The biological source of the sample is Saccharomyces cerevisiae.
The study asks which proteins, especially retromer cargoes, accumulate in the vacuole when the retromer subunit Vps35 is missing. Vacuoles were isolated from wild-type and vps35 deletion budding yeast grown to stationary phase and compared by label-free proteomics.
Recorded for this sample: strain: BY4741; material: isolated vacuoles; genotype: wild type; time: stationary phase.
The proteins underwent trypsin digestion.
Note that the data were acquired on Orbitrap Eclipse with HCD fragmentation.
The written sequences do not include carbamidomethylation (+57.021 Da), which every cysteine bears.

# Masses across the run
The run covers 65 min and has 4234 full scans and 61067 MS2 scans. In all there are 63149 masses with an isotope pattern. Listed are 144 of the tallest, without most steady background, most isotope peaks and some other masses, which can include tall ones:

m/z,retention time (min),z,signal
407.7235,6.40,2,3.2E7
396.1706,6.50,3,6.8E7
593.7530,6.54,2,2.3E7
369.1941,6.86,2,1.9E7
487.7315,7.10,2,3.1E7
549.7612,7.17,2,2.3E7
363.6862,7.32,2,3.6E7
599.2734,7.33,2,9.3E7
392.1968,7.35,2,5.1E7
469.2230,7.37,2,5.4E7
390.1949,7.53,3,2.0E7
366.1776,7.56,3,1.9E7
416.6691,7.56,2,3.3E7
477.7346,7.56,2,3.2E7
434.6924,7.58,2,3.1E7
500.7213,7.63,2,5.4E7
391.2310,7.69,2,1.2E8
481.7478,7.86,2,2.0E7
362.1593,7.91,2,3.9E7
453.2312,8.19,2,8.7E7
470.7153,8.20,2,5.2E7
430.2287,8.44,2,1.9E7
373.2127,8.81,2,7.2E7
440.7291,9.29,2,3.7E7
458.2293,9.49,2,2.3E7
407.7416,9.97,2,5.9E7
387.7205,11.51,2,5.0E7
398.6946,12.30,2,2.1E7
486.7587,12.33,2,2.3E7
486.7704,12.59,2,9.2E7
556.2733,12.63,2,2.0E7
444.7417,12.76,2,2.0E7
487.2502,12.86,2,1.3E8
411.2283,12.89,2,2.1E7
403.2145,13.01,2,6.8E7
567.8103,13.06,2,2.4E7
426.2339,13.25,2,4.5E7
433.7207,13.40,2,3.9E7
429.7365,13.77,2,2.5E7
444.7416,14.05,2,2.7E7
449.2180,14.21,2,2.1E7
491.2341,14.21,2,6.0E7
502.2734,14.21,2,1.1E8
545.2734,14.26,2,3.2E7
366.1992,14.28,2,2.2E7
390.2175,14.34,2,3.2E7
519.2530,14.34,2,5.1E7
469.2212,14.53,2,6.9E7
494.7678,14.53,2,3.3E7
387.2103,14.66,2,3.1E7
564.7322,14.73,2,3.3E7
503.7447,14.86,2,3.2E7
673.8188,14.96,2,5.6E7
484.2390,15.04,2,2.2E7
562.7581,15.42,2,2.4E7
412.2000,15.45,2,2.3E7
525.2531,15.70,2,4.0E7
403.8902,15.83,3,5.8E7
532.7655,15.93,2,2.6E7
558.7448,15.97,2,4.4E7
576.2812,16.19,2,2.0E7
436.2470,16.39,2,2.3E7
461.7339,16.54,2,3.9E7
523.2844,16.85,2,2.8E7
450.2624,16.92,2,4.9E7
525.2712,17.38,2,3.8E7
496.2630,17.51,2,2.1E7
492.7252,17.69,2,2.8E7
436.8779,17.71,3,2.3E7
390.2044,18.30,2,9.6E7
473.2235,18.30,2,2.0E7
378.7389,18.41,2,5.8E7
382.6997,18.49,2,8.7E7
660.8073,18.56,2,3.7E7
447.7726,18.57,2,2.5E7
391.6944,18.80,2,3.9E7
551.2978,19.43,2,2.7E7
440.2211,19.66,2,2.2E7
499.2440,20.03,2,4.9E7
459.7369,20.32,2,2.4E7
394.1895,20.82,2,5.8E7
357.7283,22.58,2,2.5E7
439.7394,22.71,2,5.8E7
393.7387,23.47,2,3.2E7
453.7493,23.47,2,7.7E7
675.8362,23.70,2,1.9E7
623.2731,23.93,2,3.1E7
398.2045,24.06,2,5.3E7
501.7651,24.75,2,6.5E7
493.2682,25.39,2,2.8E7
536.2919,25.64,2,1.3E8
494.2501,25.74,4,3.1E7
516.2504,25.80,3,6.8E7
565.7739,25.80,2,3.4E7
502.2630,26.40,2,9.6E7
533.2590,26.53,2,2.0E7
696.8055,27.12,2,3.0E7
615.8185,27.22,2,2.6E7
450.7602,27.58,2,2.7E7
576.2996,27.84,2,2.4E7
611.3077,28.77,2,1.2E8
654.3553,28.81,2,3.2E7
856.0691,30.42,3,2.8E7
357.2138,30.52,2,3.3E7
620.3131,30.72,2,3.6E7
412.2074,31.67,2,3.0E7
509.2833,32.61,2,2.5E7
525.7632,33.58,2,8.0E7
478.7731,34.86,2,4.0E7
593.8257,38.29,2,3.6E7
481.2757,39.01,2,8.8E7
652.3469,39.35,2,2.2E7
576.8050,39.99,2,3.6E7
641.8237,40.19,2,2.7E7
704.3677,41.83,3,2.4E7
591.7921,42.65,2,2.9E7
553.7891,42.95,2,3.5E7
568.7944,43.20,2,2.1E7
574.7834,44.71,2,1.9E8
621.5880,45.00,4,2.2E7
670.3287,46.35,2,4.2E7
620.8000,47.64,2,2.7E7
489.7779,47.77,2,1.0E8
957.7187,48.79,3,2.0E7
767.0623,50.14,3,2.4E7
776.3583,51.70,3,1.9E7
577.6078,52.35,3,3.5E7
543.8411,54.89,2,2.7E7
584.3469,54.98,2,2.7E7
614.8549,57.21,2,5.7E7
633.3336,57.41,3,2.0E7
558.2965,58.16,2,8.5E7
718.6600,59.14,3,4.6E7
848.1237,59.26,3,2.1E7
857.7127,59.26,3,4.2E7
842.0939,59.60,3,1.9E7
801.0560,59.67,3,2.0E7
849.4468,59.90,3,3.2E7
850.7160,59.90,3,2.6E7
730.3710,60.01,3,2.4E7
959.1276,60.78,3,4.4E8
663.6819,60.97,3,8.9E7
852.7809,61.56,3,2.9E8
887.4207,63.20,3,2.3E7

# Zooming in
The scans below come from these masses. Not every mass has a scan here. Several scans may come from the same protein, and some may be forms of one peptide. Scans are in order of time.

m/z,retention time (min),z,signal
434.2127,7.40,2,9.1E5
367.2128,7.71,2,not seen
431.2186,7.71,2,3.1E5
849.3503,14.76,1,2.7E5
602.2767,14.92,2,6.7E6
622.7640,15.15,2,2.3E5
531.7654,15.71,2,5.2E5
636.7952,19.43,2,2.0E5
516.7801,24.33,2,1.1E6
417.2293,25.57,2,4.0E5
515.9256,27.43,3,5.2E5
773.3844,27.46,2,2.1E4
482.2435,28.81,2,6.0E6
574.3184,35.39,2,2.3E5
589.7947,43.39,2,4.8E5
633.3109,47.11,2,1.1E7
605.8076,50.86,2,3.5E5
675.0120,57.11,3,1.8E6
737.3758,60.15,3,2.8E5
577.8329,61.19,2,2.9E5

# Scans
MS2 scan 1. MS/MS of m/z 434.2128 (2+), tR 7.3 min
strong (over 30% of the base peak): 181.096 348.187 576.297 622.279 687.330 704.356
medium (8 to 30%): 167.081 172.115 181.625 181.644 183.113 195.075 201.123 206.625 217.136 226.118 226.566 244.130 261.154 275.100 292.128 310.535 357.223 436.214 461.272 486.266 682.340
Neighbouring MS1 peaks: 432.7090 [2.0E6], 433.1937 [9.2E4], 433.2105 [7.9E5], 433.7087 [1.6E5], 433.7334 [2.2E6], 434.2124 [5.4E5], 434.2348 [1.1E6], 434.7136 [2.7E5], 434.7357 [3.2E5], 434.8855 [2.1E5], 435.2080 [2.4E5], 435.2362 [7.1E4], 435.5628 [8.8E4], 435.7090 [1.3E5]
Peptide: YQDLSNK
Match probability: 99%
Source protein: EH domain-containing and endocytosis protein 1 (EDE1, P34216)
Marked peaks: {"183.11": "internal LS-H2O", "201.12": "internal LS", "244.13": "y_2-NH3", "261.15": "y_2", "275.10": "b_2-NH3", "292.13": "b_2", "348.19": "y_3", "461.27": "y_4", "576.30": "y_5", "687.33": "y_6-NH3", "704.36": "y_6"}

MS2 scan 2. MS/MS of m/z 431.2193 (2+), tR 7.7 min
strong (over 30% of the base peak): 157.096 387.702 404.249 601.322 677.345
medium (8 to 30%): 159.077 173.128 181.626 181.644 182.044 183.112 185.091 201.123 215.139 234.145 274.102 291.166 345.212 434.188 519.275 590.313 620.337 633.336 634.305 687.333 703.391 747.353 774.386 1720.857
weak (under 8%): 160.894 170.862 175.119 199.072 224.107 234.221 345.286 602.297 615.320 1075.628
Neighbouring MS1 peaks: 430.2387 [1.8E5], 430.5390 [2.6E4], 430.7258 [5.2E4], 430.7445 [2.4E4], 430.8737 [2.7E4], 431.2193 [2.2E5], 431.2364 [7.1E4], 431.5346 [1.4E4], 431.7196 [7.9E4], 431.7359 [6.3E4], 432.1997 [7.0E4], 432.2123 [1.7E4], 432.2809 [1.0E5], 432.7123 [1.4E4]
Peptide: SPSADIGSK
Match probability: 99%
Source protein: Chromo domain-containing protein 1 (CHD1, P32657)
Marked peaks: {"157.10": "a_2", "159.08": "internal SA", "185.09": "b_2", "234.15": "y_2", "274.10": "internal SAD", "291.17": "y_3", "387.70": "y_8 2+", "404.25": "y_4", "519.28": "y_5", "590.31": "y_6", "677.35": "y_7"}

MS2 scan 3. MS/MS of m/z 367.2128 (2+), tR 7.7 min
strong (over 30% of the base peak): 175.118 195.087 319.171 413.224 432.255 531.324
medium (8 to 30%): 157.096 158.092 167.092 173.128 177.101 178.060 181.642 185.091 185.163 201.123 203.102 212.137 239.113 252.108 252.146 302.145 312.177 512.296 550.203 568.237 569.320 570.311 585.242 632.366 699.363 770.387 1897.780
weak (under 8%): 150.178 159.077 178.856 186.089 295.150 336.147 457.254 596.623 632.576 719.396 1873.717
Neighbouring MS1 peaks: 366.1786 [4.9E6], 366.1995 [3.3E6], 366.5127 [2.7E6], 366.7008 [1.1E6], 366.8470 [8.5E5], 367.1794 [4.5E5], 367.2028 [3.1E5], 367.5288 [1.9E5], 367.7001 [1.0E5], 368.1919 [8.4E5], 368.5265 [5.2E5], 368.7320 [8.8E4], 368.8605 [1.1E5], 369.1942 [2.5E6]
Peptide: TTVISGR
Match probability: 99%
Source protein: Autophagy-related protein 22 (ATG22, P25568)
Marked peaks: {"158.09": "y_1-NH3", "173.13": "internal TV-CO", "175.12": "y_1", "185.09": "b_2-H2O", "201.12": "internal TV", "203.10": "b_2", "302.15": "y_3-NH3", "319.17": "y_3", "432.26": "y_4", "531.32": "y_5", "632.37": "y_6"}

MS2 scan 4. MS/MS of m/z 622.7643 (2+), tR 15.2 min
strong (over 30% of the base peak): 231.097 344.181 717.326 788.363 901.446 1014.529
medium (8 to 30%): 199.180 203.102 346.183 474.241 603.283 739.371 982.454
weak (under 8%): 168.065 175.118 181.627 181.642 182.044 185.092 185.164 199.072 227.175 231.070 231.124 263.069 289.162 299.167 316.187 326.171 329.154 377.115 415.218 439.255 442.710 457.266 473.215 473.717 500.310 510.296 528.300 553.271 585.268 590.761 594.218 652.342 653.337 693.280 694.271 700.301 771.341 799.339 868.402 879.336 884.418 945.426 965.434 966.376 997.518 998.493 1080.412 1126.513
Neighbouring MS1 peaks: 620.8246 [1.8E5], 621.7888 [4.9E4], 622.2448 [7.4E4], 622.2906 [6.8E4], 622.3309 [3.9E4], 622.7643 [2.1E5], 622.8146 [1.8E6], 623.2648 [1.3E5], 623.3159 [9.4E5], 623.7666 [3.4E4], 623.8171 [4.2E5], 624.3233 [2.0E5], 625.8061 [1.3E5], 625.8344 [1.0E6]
Peptide: DM(ox)NESVTNYR
Match probability: 75%
Source protein: Autophagy-related protein 22 (ATG22, P25568), if the peptide is right
Marked peaks: {"175.12": "y_1", "199.07": "b_2-CH4SO", "263.07": "b_2", "377.12": "b_3", "553.27": "y_4", "590.76": "prec-CH4SO 2+", "652.34": "y_5", "739.37": "y_6", "965.43": "y_8-NH3", "982.45": "y_8"}

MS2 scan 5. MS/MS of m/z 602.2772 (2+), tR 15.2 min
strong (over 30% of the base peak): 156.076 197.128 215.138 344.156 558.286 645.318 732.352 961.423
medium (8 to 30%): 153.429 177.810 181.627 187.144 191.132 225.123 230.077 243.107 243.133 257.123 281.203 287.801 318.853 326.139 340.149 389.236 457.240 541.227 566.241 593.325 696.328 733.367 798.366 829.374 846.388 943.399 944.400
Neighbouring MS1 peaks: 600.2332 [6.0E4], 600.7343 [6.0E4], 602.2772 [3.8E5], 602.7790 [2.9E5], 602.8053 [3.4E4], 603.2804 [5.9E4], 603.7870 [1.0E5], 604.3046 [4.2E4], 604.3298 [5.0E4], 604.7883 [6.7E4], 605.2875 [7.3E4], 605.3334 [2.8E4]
Peptide: ELDNSSTISTH
Match probability: 99%
Source protein: Glucose-6-phosphate isomerase (PGI1, P12709)
Marked peaks: {"156.08": "y_1", "215.14": "a_2", "225.12": "b_2-H2O", "230.08": "internal DN", "243.13": "b_2", "257.12": "y_2", "340.15": "b_3-H2O", "344.16": "y_3", "457.24": "y_4", "541.23": "b_5-H2O", "558.29": "y_5", "645.32": "y_6", "732.35": "y_7", "829.37": "y_8-NH3", "846.39": "y_8", "943.40": "y_9-H2O", "944.40": "y_9-NH3", "961.42": "y_9"}

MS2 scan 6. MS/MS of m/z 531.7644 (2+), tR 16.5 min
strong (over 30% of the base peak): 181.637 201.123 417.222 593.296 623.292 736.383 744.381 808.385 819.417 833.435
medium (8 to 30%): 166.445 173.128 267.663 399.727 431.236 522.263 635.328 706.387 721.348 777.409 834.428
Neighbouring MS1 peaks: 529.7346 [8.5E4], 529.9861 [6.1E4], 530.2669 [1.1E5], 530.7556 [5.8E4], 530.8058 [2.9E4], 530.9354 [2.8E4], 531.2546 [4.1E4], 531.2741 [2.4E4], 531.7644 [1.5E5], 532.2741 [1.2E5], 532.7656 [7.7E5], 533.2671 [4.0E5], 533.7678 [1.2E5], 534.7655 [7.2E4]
Peptide: NNGALALM(ox)DK
Match probability: 99%
Source protein: Lysophospholipase NTE1 (NTE1, Q04958)
Marked peaks: {"522.26": "y_4", "593.30": "y_5", "706.39": "y_6", "777.41": "y_7", "834.43": "y_8"}

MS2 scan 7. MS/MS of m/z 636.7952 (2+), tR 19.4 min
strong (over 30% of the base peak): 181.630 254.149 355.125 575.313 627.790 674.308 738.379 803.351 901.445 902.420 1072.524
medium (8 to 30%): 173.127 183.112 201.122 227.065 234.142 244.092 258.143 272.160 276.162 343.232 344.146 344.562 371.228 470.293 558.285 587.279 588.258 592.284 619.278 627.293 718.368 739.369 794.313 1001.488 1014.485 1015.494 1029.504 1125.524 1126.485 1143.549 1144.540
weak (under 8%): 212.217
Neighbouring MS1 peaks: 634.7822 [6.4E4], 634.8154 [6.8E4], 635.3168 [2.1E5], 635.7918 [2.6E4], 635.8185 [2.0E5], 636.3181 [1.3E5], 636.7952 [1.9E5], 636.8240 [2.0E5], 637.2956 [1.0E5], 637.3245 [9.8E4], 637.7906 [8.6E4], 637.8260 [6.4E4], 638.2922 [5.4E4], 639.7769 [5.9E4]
Peptide: QDQYYNLNSK
Match probability: 99%
Source protein: Protein PNS1 (PNS1, Q12412)
Marked peaks: {"227.07": "b_2-NH3", "234.14": "y_2", "244.09": "b_2", "355.13": "b_3-NH3", "558.29": "y_5-NH3", "575.31": "y_5", "627.79": "prec-H2O 2+", "738.38": "y_6", "794.31": "b_6-H2O", "901.45": "y_7", "1029.50": "y_8", "1126.49": "b_9", "1144.54": "y_9"}

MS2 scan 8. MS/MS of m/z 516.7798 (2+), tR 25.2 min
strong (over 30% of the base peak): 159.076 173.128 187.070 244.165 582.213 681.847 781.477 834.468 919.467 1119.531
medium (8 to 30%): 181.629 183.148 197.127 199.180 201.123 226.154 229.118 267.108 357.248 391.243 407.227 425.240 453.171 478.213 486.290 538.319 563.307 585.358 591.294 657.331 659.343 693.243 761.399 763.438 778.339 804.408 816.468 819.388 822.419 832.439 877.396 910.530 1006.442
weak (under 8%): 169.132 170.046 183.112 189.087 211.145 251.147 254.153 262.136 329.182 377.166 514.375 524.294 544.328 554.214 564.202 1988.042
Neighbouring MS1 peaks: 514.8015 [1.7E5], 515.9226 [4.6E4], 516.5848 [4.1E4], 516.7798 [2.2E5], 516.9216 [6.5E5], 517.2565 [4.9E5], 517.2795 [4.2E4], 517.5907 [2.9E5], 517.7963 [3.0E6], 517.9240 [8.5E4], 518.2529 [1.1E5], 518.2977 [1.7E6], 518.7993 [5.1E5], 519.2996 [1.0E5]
Peptide: ISAGIITDDK
Match probability: 99%
Source protein: Ceramide-binding protein SVF1 (SVF1, Q05515)
Marked peaks: {"173.13": "a_2", "183.11": "b_2-H2O", "201.12": "b_2", "244.17": "a_3", "254.15": "b_3-H2O", "262.14": "y_2", "329.18": "b_4", "377.17": "y_3", "478.21": "y_4", "591.29": "y_5", "761.40": "y_7", "832.44": "y_8", "919.47": "y_9"}

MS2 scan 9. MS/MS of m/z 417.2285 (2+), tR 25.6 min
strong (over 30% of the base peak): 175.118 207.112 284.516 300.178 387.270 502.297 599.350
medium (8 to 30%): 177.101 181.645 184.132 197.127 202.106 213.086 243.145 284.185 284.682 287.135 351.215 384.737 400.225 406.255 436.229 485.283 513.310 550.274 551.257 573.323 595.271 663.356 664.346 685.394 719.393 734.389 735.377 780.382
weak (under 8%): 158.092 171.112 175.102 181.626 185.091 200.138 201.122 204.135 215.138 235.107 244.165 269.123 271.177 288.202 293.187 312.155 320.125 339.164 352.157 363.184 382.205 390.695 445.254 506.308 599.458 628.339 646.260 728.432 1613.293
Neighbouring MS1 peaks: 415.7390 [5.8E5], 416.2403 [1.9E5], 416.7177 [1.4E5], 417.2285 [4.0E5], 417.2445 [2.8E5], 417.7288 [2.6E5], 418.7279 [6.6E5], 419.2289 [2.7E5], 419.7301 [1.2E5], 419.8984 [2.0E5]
Peptide: AYPDVLR
Match probability: 95%
Source protein: Protein PNS1 (PNS1, Q12412)
Marked peaks: {"158.09": "y_1-NH3", "175.12": "y_1", "185.09": "internal PD-CO", "207.11": "a_2", "213.09": "internal PD", "235.11": "b_2", "271.18": "y_2-NH3", "288.20": "y_2", "300.18": "y_5 2+", "312.16": "internal PDV", "387.27": "y_3", "502.30": "y_4", "599.35": "y_5"}

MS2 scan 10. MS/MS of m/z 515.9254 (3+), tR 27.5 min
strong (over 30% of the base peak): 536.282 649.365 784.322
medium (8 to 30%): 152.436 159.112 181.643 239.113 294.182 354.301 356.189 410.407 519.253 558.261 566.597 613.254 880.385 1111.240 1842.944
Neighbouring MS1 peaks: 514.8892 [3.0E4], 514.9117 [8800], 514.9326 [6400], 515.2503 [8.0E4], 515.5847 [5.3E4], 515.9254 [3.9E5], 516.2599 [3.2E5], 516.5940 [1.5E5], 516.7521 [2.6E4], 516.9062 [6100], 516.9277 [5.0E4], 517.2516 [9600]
Peptide: THDASTNGLINQFK
Match probability: 90%
Source protein: Glucose-6-phosphate isomerase (PGI1, P12709)
Marked peaks: {"239.11": "b_2", "294.18": "y_2", "356.19": "internal INQ", "519.25": "y_4-NH3", "536.28": "y_4", "613.25": "b_6", "649.37": "y_5", "784.32": "b_8", "880.39": "b_9-NH3"}

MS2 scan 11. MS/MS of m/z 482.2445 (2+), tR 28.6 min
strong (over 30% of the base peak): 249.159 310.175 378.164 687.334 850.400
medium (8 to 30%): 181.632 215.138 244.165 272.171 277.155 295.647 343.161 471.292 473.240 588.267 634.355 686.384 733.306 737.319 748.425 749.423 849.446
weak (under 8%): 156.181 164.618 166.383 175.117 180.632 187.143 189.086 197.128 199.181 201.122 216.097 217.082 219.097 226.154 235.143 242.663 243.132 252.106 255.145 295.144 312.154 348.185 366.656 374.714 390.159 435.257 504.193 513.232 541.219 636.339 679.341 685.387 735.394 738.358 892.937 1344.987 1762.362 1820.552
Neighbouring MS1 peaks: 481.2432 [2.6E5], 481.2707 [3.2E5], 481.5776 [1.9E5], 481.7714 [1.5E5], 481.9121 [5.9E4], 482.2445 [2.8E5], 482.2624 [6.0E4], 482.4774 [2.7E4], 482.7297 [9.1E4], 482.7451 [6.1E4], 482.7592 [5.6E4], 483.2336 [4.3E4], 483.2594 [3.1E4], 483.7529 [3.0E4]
Peptide: unidentified

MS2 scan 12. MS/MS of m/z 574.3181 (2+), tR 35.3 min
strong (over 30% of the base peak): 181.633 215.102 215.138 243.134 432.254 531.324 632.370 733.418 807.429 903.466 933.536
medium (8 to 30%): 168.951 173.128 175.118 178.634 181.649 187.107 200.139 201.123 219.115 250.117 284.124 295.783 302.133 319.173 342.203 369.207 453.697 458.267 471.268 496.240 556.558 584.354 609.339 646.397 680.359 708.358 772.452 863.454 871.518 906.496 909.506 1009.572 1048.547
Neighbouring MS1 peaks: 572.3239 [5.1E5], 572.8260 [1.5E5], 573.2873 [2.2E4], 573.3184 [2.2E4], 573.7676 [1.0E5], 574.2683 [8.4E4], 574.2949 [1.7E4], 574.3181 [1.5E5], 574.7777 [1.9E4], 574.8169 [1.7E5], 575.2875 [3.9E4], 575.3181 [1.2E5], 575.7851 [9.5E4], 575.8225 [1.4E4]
Compared with scan 3, the neutral mass is about 414.21 Da heavier. Recurring here: that scan's y_1, y_3, y_4, y_5 and y_6.
Peptide: VDSLTTVISGR
Match probability: 99%
Source protein: Autophagy-related protein 22 (ATG22, P25568)
Marked peaks: {"173.13": "internal SL-CO", "175.12": "y_1", "187.11": "a_2", "201.12": "internal SL", "215.10": "b_2", "215.14": "internal LT", "284.12": "b_3-H2O", "302.13": "b_3", "319.17": "y_3", "432.25": "y_4", "458.27": "y_9-H2O 2+", "531.32": "y_5", "632.37": "y_6", "733.42": "y_7", "933.54": "y_9"}

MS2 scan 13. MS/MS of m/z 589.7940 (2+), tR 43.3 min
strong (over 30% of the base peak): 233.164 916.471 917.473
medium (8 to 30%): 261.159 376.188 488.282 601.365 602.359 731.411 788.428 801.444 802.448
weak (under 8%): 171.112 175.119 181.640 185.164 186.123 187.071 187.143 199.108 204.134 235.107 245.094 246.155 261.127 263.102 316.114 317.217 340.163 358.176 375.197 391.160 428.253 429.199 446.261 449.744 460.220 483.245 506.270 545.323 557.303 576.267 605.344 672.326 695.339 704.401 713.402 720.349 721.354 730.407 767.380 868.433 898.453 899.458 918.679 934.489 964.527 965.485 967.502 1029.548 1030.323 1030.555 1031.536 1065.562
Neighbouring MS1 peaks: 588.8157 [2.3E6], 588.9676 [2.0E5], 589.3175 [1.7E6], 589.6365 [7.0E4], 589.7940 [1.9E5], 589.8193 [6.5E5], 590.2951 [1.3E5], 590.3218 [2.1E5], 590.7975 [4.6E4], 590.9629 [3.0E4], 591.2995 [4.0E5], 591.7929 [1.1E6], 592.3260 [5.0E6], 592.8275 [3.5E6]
Peptide: FDQWGVELGK
Match probability: 98%
Source protein: Glucose-6-phosphate isomerase (PGI1, P12709)
Marked peaks: {"186.12": "y_2-H2O", "204.13": "y_2", "235.11": "a_2", "245.09": "b_2-H2O", "263.10": "b_2", "317.22": "y_3", "391.16": "b_3", "428.25": "y_4-H2O", "446.26": "y_4", "449.74": "y_8-H2O 2+", "545.32": "y_5", "788.43": "y_7", "899.46": "y_8-NH3"}

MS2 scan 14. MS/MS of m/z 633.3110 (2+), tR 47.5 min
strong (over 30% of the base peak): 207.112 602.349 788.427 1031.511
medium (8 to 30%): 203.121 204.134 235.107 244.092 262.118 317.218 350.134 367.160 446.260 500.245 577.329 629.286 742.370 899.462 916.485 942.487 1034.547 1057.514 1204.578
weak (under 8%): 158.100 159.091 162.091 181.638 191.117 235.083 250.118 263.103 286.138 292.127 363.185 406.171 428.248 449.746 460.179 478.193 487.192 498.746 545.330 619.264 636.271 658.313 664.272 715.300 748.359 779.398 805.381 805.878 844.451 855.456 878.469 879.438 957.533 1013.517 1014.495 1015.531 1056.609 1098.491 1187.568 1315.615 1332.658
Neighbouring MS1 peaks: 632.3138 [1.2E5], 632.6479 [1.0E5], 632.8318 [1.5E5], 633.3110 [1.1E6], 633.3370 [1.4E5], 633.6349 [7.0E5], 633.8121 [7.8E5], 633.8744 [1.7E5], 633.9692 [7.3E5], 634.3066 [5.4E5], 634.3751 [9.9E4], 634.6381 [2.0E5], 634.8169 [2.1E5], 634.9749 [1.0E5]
Compared with scan 13, the neutral mass is about 87.03 Da heavier. The peaks in common include that scan's y_2, y_3, y_4, y_5 and y_7. Moved by the same mass: that scan's b_2 to 350.13 (b_3 here), b_3 to 478.19 (b_4 here).
Peptide: SFDQWGVELGK
Match probability: 99%
Source protein: Glucose-6-phosphate isomerase (PGI1, P12709)
Marked peaks: {"159.09": "immonium W", "204.13": "y_2", "207.11": "a_2", "235.11": "b_2", "244.09": "internal DQ", "263.10": "internal FD", "286.14": "internal GVE", "317.22": "y_3", "350.13": "b_3", "428.25": "y_4-H2O", "446.26": "y_4", "449.75": "y_8-H2O 2+", "460.18": "b_4-H2O", "478.19": "b_4", "487.19": "internal DQWG", "545.33": "y_5", "602.35": "y_6", "664.27": "b_5", "788.43": "y_7", "899.46": "y_8-NH3", "916.49": "y_8", "1014.50": "y_9-NH3", "1031.51": "y_9"}

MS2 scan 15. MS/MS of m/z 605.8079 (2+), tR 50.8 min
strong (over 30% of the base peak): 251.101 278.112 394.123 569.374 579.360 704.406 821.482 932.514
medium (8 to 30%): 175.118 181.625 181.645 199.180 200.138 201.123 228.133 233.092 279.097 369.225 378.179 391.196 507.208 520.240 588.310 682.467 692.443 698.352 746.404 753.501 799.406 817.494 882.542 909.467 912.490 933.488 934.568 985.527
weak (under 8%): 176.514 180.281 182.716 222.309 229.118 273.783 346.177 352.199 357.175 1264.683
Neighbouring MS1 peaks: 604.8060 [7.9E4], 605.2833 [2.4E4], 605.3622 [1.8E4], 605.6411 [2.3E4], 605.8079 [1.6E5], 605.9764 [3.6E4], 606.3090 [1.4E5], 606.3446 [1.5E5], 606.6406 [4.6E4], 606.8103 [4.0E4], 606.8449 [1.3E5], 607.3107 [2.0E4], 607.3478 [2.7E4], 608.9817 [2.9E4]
Peptide: DYDLVPIYGR
Match probability: 75%
Source protein: Lysophospholipase NTE1 (NTE1, Q04958), if the peptide is right
Marked peaks: {"175.12": "y_1", "251.10": "a_2", "279.10": "b_2", "378.18": "y_3-NH3", "394.12": "b_3", "507.21": "b_4", "588.31": "y_5-NH3", "704.41": "y_6", "817.49": "y_7", "932.51": "y_8"}

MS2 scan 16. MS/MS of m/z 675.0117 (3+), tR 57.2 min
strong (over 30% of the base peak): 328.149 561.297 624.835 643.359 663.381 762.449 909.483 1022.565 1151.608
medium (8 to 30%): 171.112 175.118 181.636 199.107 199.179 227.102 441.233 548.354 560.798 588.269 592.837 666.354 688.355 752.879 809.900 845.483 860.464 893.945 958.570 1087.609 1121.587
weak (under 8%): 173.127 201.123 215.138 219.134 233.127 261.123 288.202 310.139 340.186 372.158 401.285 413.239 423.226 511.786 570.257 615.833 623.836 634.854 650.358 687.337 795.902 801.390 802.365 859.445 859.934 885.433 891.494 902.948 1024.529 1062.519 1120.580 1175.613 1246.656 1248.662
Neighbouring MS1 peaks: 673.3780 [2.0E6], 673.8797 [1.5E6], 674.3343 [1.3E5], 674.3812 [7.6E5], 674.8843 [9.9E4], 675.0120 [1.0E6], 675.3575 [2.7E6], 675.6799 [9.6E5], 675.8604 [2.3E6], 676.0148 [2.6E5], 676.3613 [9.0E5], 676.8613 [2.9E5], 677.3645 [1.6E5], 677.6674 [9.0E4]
Peptide: ASIHQILQHFAEENVSIS
Match probability: 99%
Source protein: Vacuolar amino acid transporter 6 (AVT6, P40074)
Marked peaks: {"201.12": "y_2-H2O", "219.13": "y_2", "623.84": "b_11 2+", "650.36": "b_6", "687.34": "y_12 2+", "688.36": "b_12 2+", "752.88": "b_13 2+", "801.39": "b_14-NH3 2+", "809.90": "b_14 2+", "859.45": "b_15 2+", "891.49": "b_8", "893.95": "b_16-H2O 2+", "902.95": "b_16 2+", "1175.61": "b_10", "1246.66": "b_11"}

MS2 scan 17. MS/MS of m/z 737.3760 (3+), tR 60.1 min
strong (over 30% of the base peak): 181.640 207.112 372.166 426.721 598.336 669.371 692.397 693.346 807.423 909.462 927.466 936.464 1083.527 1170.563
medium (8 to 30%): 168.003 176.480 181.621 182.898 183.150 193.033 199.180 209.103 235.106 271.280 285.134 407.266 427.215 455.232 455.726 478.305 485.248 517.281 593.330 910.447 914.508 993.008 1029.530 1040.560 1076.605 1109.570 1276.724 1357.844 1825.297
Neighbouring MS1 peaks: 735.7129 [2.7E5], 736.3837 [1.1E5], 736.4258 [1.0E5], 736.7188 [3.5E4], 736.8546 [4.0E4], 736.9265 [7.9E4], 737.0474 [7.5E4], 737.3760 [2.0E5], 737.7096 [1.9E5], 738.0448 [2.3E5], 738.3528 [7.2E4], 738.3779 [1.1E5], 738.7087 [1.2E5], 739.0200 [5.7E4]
Peptide: AHYLLANSGLSFEDVDAFIK
Match probability: 99%
Source protein: Nucleoporin NIC96 (NIC96, P34077)
Marked peaks: {"207.11": "internal SF-CO", "209.10": "b_2", "235.11": "internal SF", "372.17": "b_3", "407.27": "y_3", "426.72": "b_8-H2O 2+", "427.22": "b_8-NH3 2+", "455.23": "b_9-H2O 2+", "455.73": "b_9-NH3 2+", "478.31": "y_4", "485.25": "b_4", "593.33": "y_5", "598.34": "b_5", "669.37": "b_6", "692.40": "y_6", "693.35": "b_13-H2O 2+", "807.42": "y_7", "909.46": "b_9-H2O", "910.45": "b_9-NH3", "927.47": "b_9", "936.46": "y_8", "993.01": "y_18-NH3 2+", "1040.56": "b_10", "1083.53": "y_9", "1109.57": "b_11-H2O", "1170.56": "y_10"}

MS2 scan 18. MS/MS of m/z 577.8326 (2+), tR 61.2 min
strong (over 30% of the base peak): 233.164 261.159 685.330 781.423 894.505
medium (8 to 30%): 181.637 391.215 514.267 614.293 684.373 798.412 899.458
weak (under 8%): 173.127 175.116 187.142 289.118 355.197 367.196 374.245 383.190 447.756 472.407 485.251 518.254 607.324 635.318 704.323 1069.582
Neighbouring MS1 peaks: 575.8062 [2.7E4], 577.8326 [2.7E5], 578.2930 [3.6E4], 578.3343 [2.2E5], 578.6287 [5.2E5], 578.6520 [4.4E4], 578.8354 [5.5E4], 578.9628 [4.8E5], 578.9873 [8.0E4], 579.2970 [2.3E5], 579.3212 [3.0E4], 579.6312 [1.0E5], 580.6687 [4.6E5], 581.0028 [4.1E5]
Peptide: FILPGLFGYK
Match probability: 99%
Source protein: Vacuolar amino acid transporter 6 (AVT6, P40074) (or a close relative)
Marked peaks: {"233.16": "a_2", "261.16": "b_2", "367.20": "y_3", "374.25": "b_3", "391.22": "y_7 2+", "447.76": "y_8 2+", "514.27": "y_4", "635.32": "internal PGLFGY", "684.37": "y_6", "781.42": "y_7", "894.51": "y_8"}

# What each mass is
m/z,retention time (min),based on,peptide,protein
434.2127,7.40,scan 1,YQDLSNK,EDE1
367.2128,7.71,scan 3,TTVISGR,ATG22
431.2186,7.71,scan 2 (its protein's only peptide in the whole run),SPSADIGSK,CHD1 (rests on one peptide)
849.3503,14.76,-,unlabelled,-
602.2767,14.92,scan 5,ELDNSSTISTH,PGI1
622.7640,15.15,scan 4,DM(ox)NESVTNYR (uncertain),"ATG22, if the peptide is right"
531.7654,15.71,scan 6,NNGALALM(ox)DK,NTE1
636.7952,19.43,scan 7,QDQYYNLNSK,PNS1
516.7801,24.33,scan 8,ISAGIITDDK,SVF1
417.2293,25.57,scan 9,AYPDVLR,PNS1
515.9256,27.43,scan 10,THDASTNGLINQFK,PGI1
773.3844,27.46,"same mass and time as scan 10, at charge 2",THDASTNGLINQFK,PGI1
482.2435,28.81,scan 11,unlabelled,-
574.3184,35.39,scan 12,VDSLTTVISGR,ATG22
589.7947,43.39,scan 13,FDQWGVELGK,PGI1
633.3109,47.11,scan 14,SFDQWGVELGK,PGI1
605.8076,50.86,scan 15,DYDLVPIYGR (uncertain),"NTE1, if the peptide is right"
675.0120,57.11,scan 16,ASIHQILQHFAEENVSIS,AVT6
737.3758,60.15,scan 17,AHYLLANSGLSFEDVDAFIK,NIC96
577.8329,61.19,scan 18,FILPGLFGYK,AVT6 (or a close relative)

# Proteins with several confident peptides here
- Scans 3 and 12: 2 peptides of Autophagy-related protein 22 (ATG22, P25568). These scans cover residues 200-210 of its 528 residues. Scan 4 may belong here too.
- Scans 5, 10, 13 and 14: 4 peptides of Glucose-6-phosphate isomerase (PGI1, P12709). These scans cover residues 510-520 and 529-551 of its 554 residues.
- Scans 7 and 9: 2 peptides of Protein PNS1 (PNS1, Q12412). These scans cover residues 46-55 and 526-532 of its 539 residues.
- Scans 16 and 18: 2 peptides of Vacuolar amino acid transporter 6 (AVT6, P40074). These scans cover residues 295-312 and 396-405 of its 448 residues. 1 of the peptides could also come from a close relative.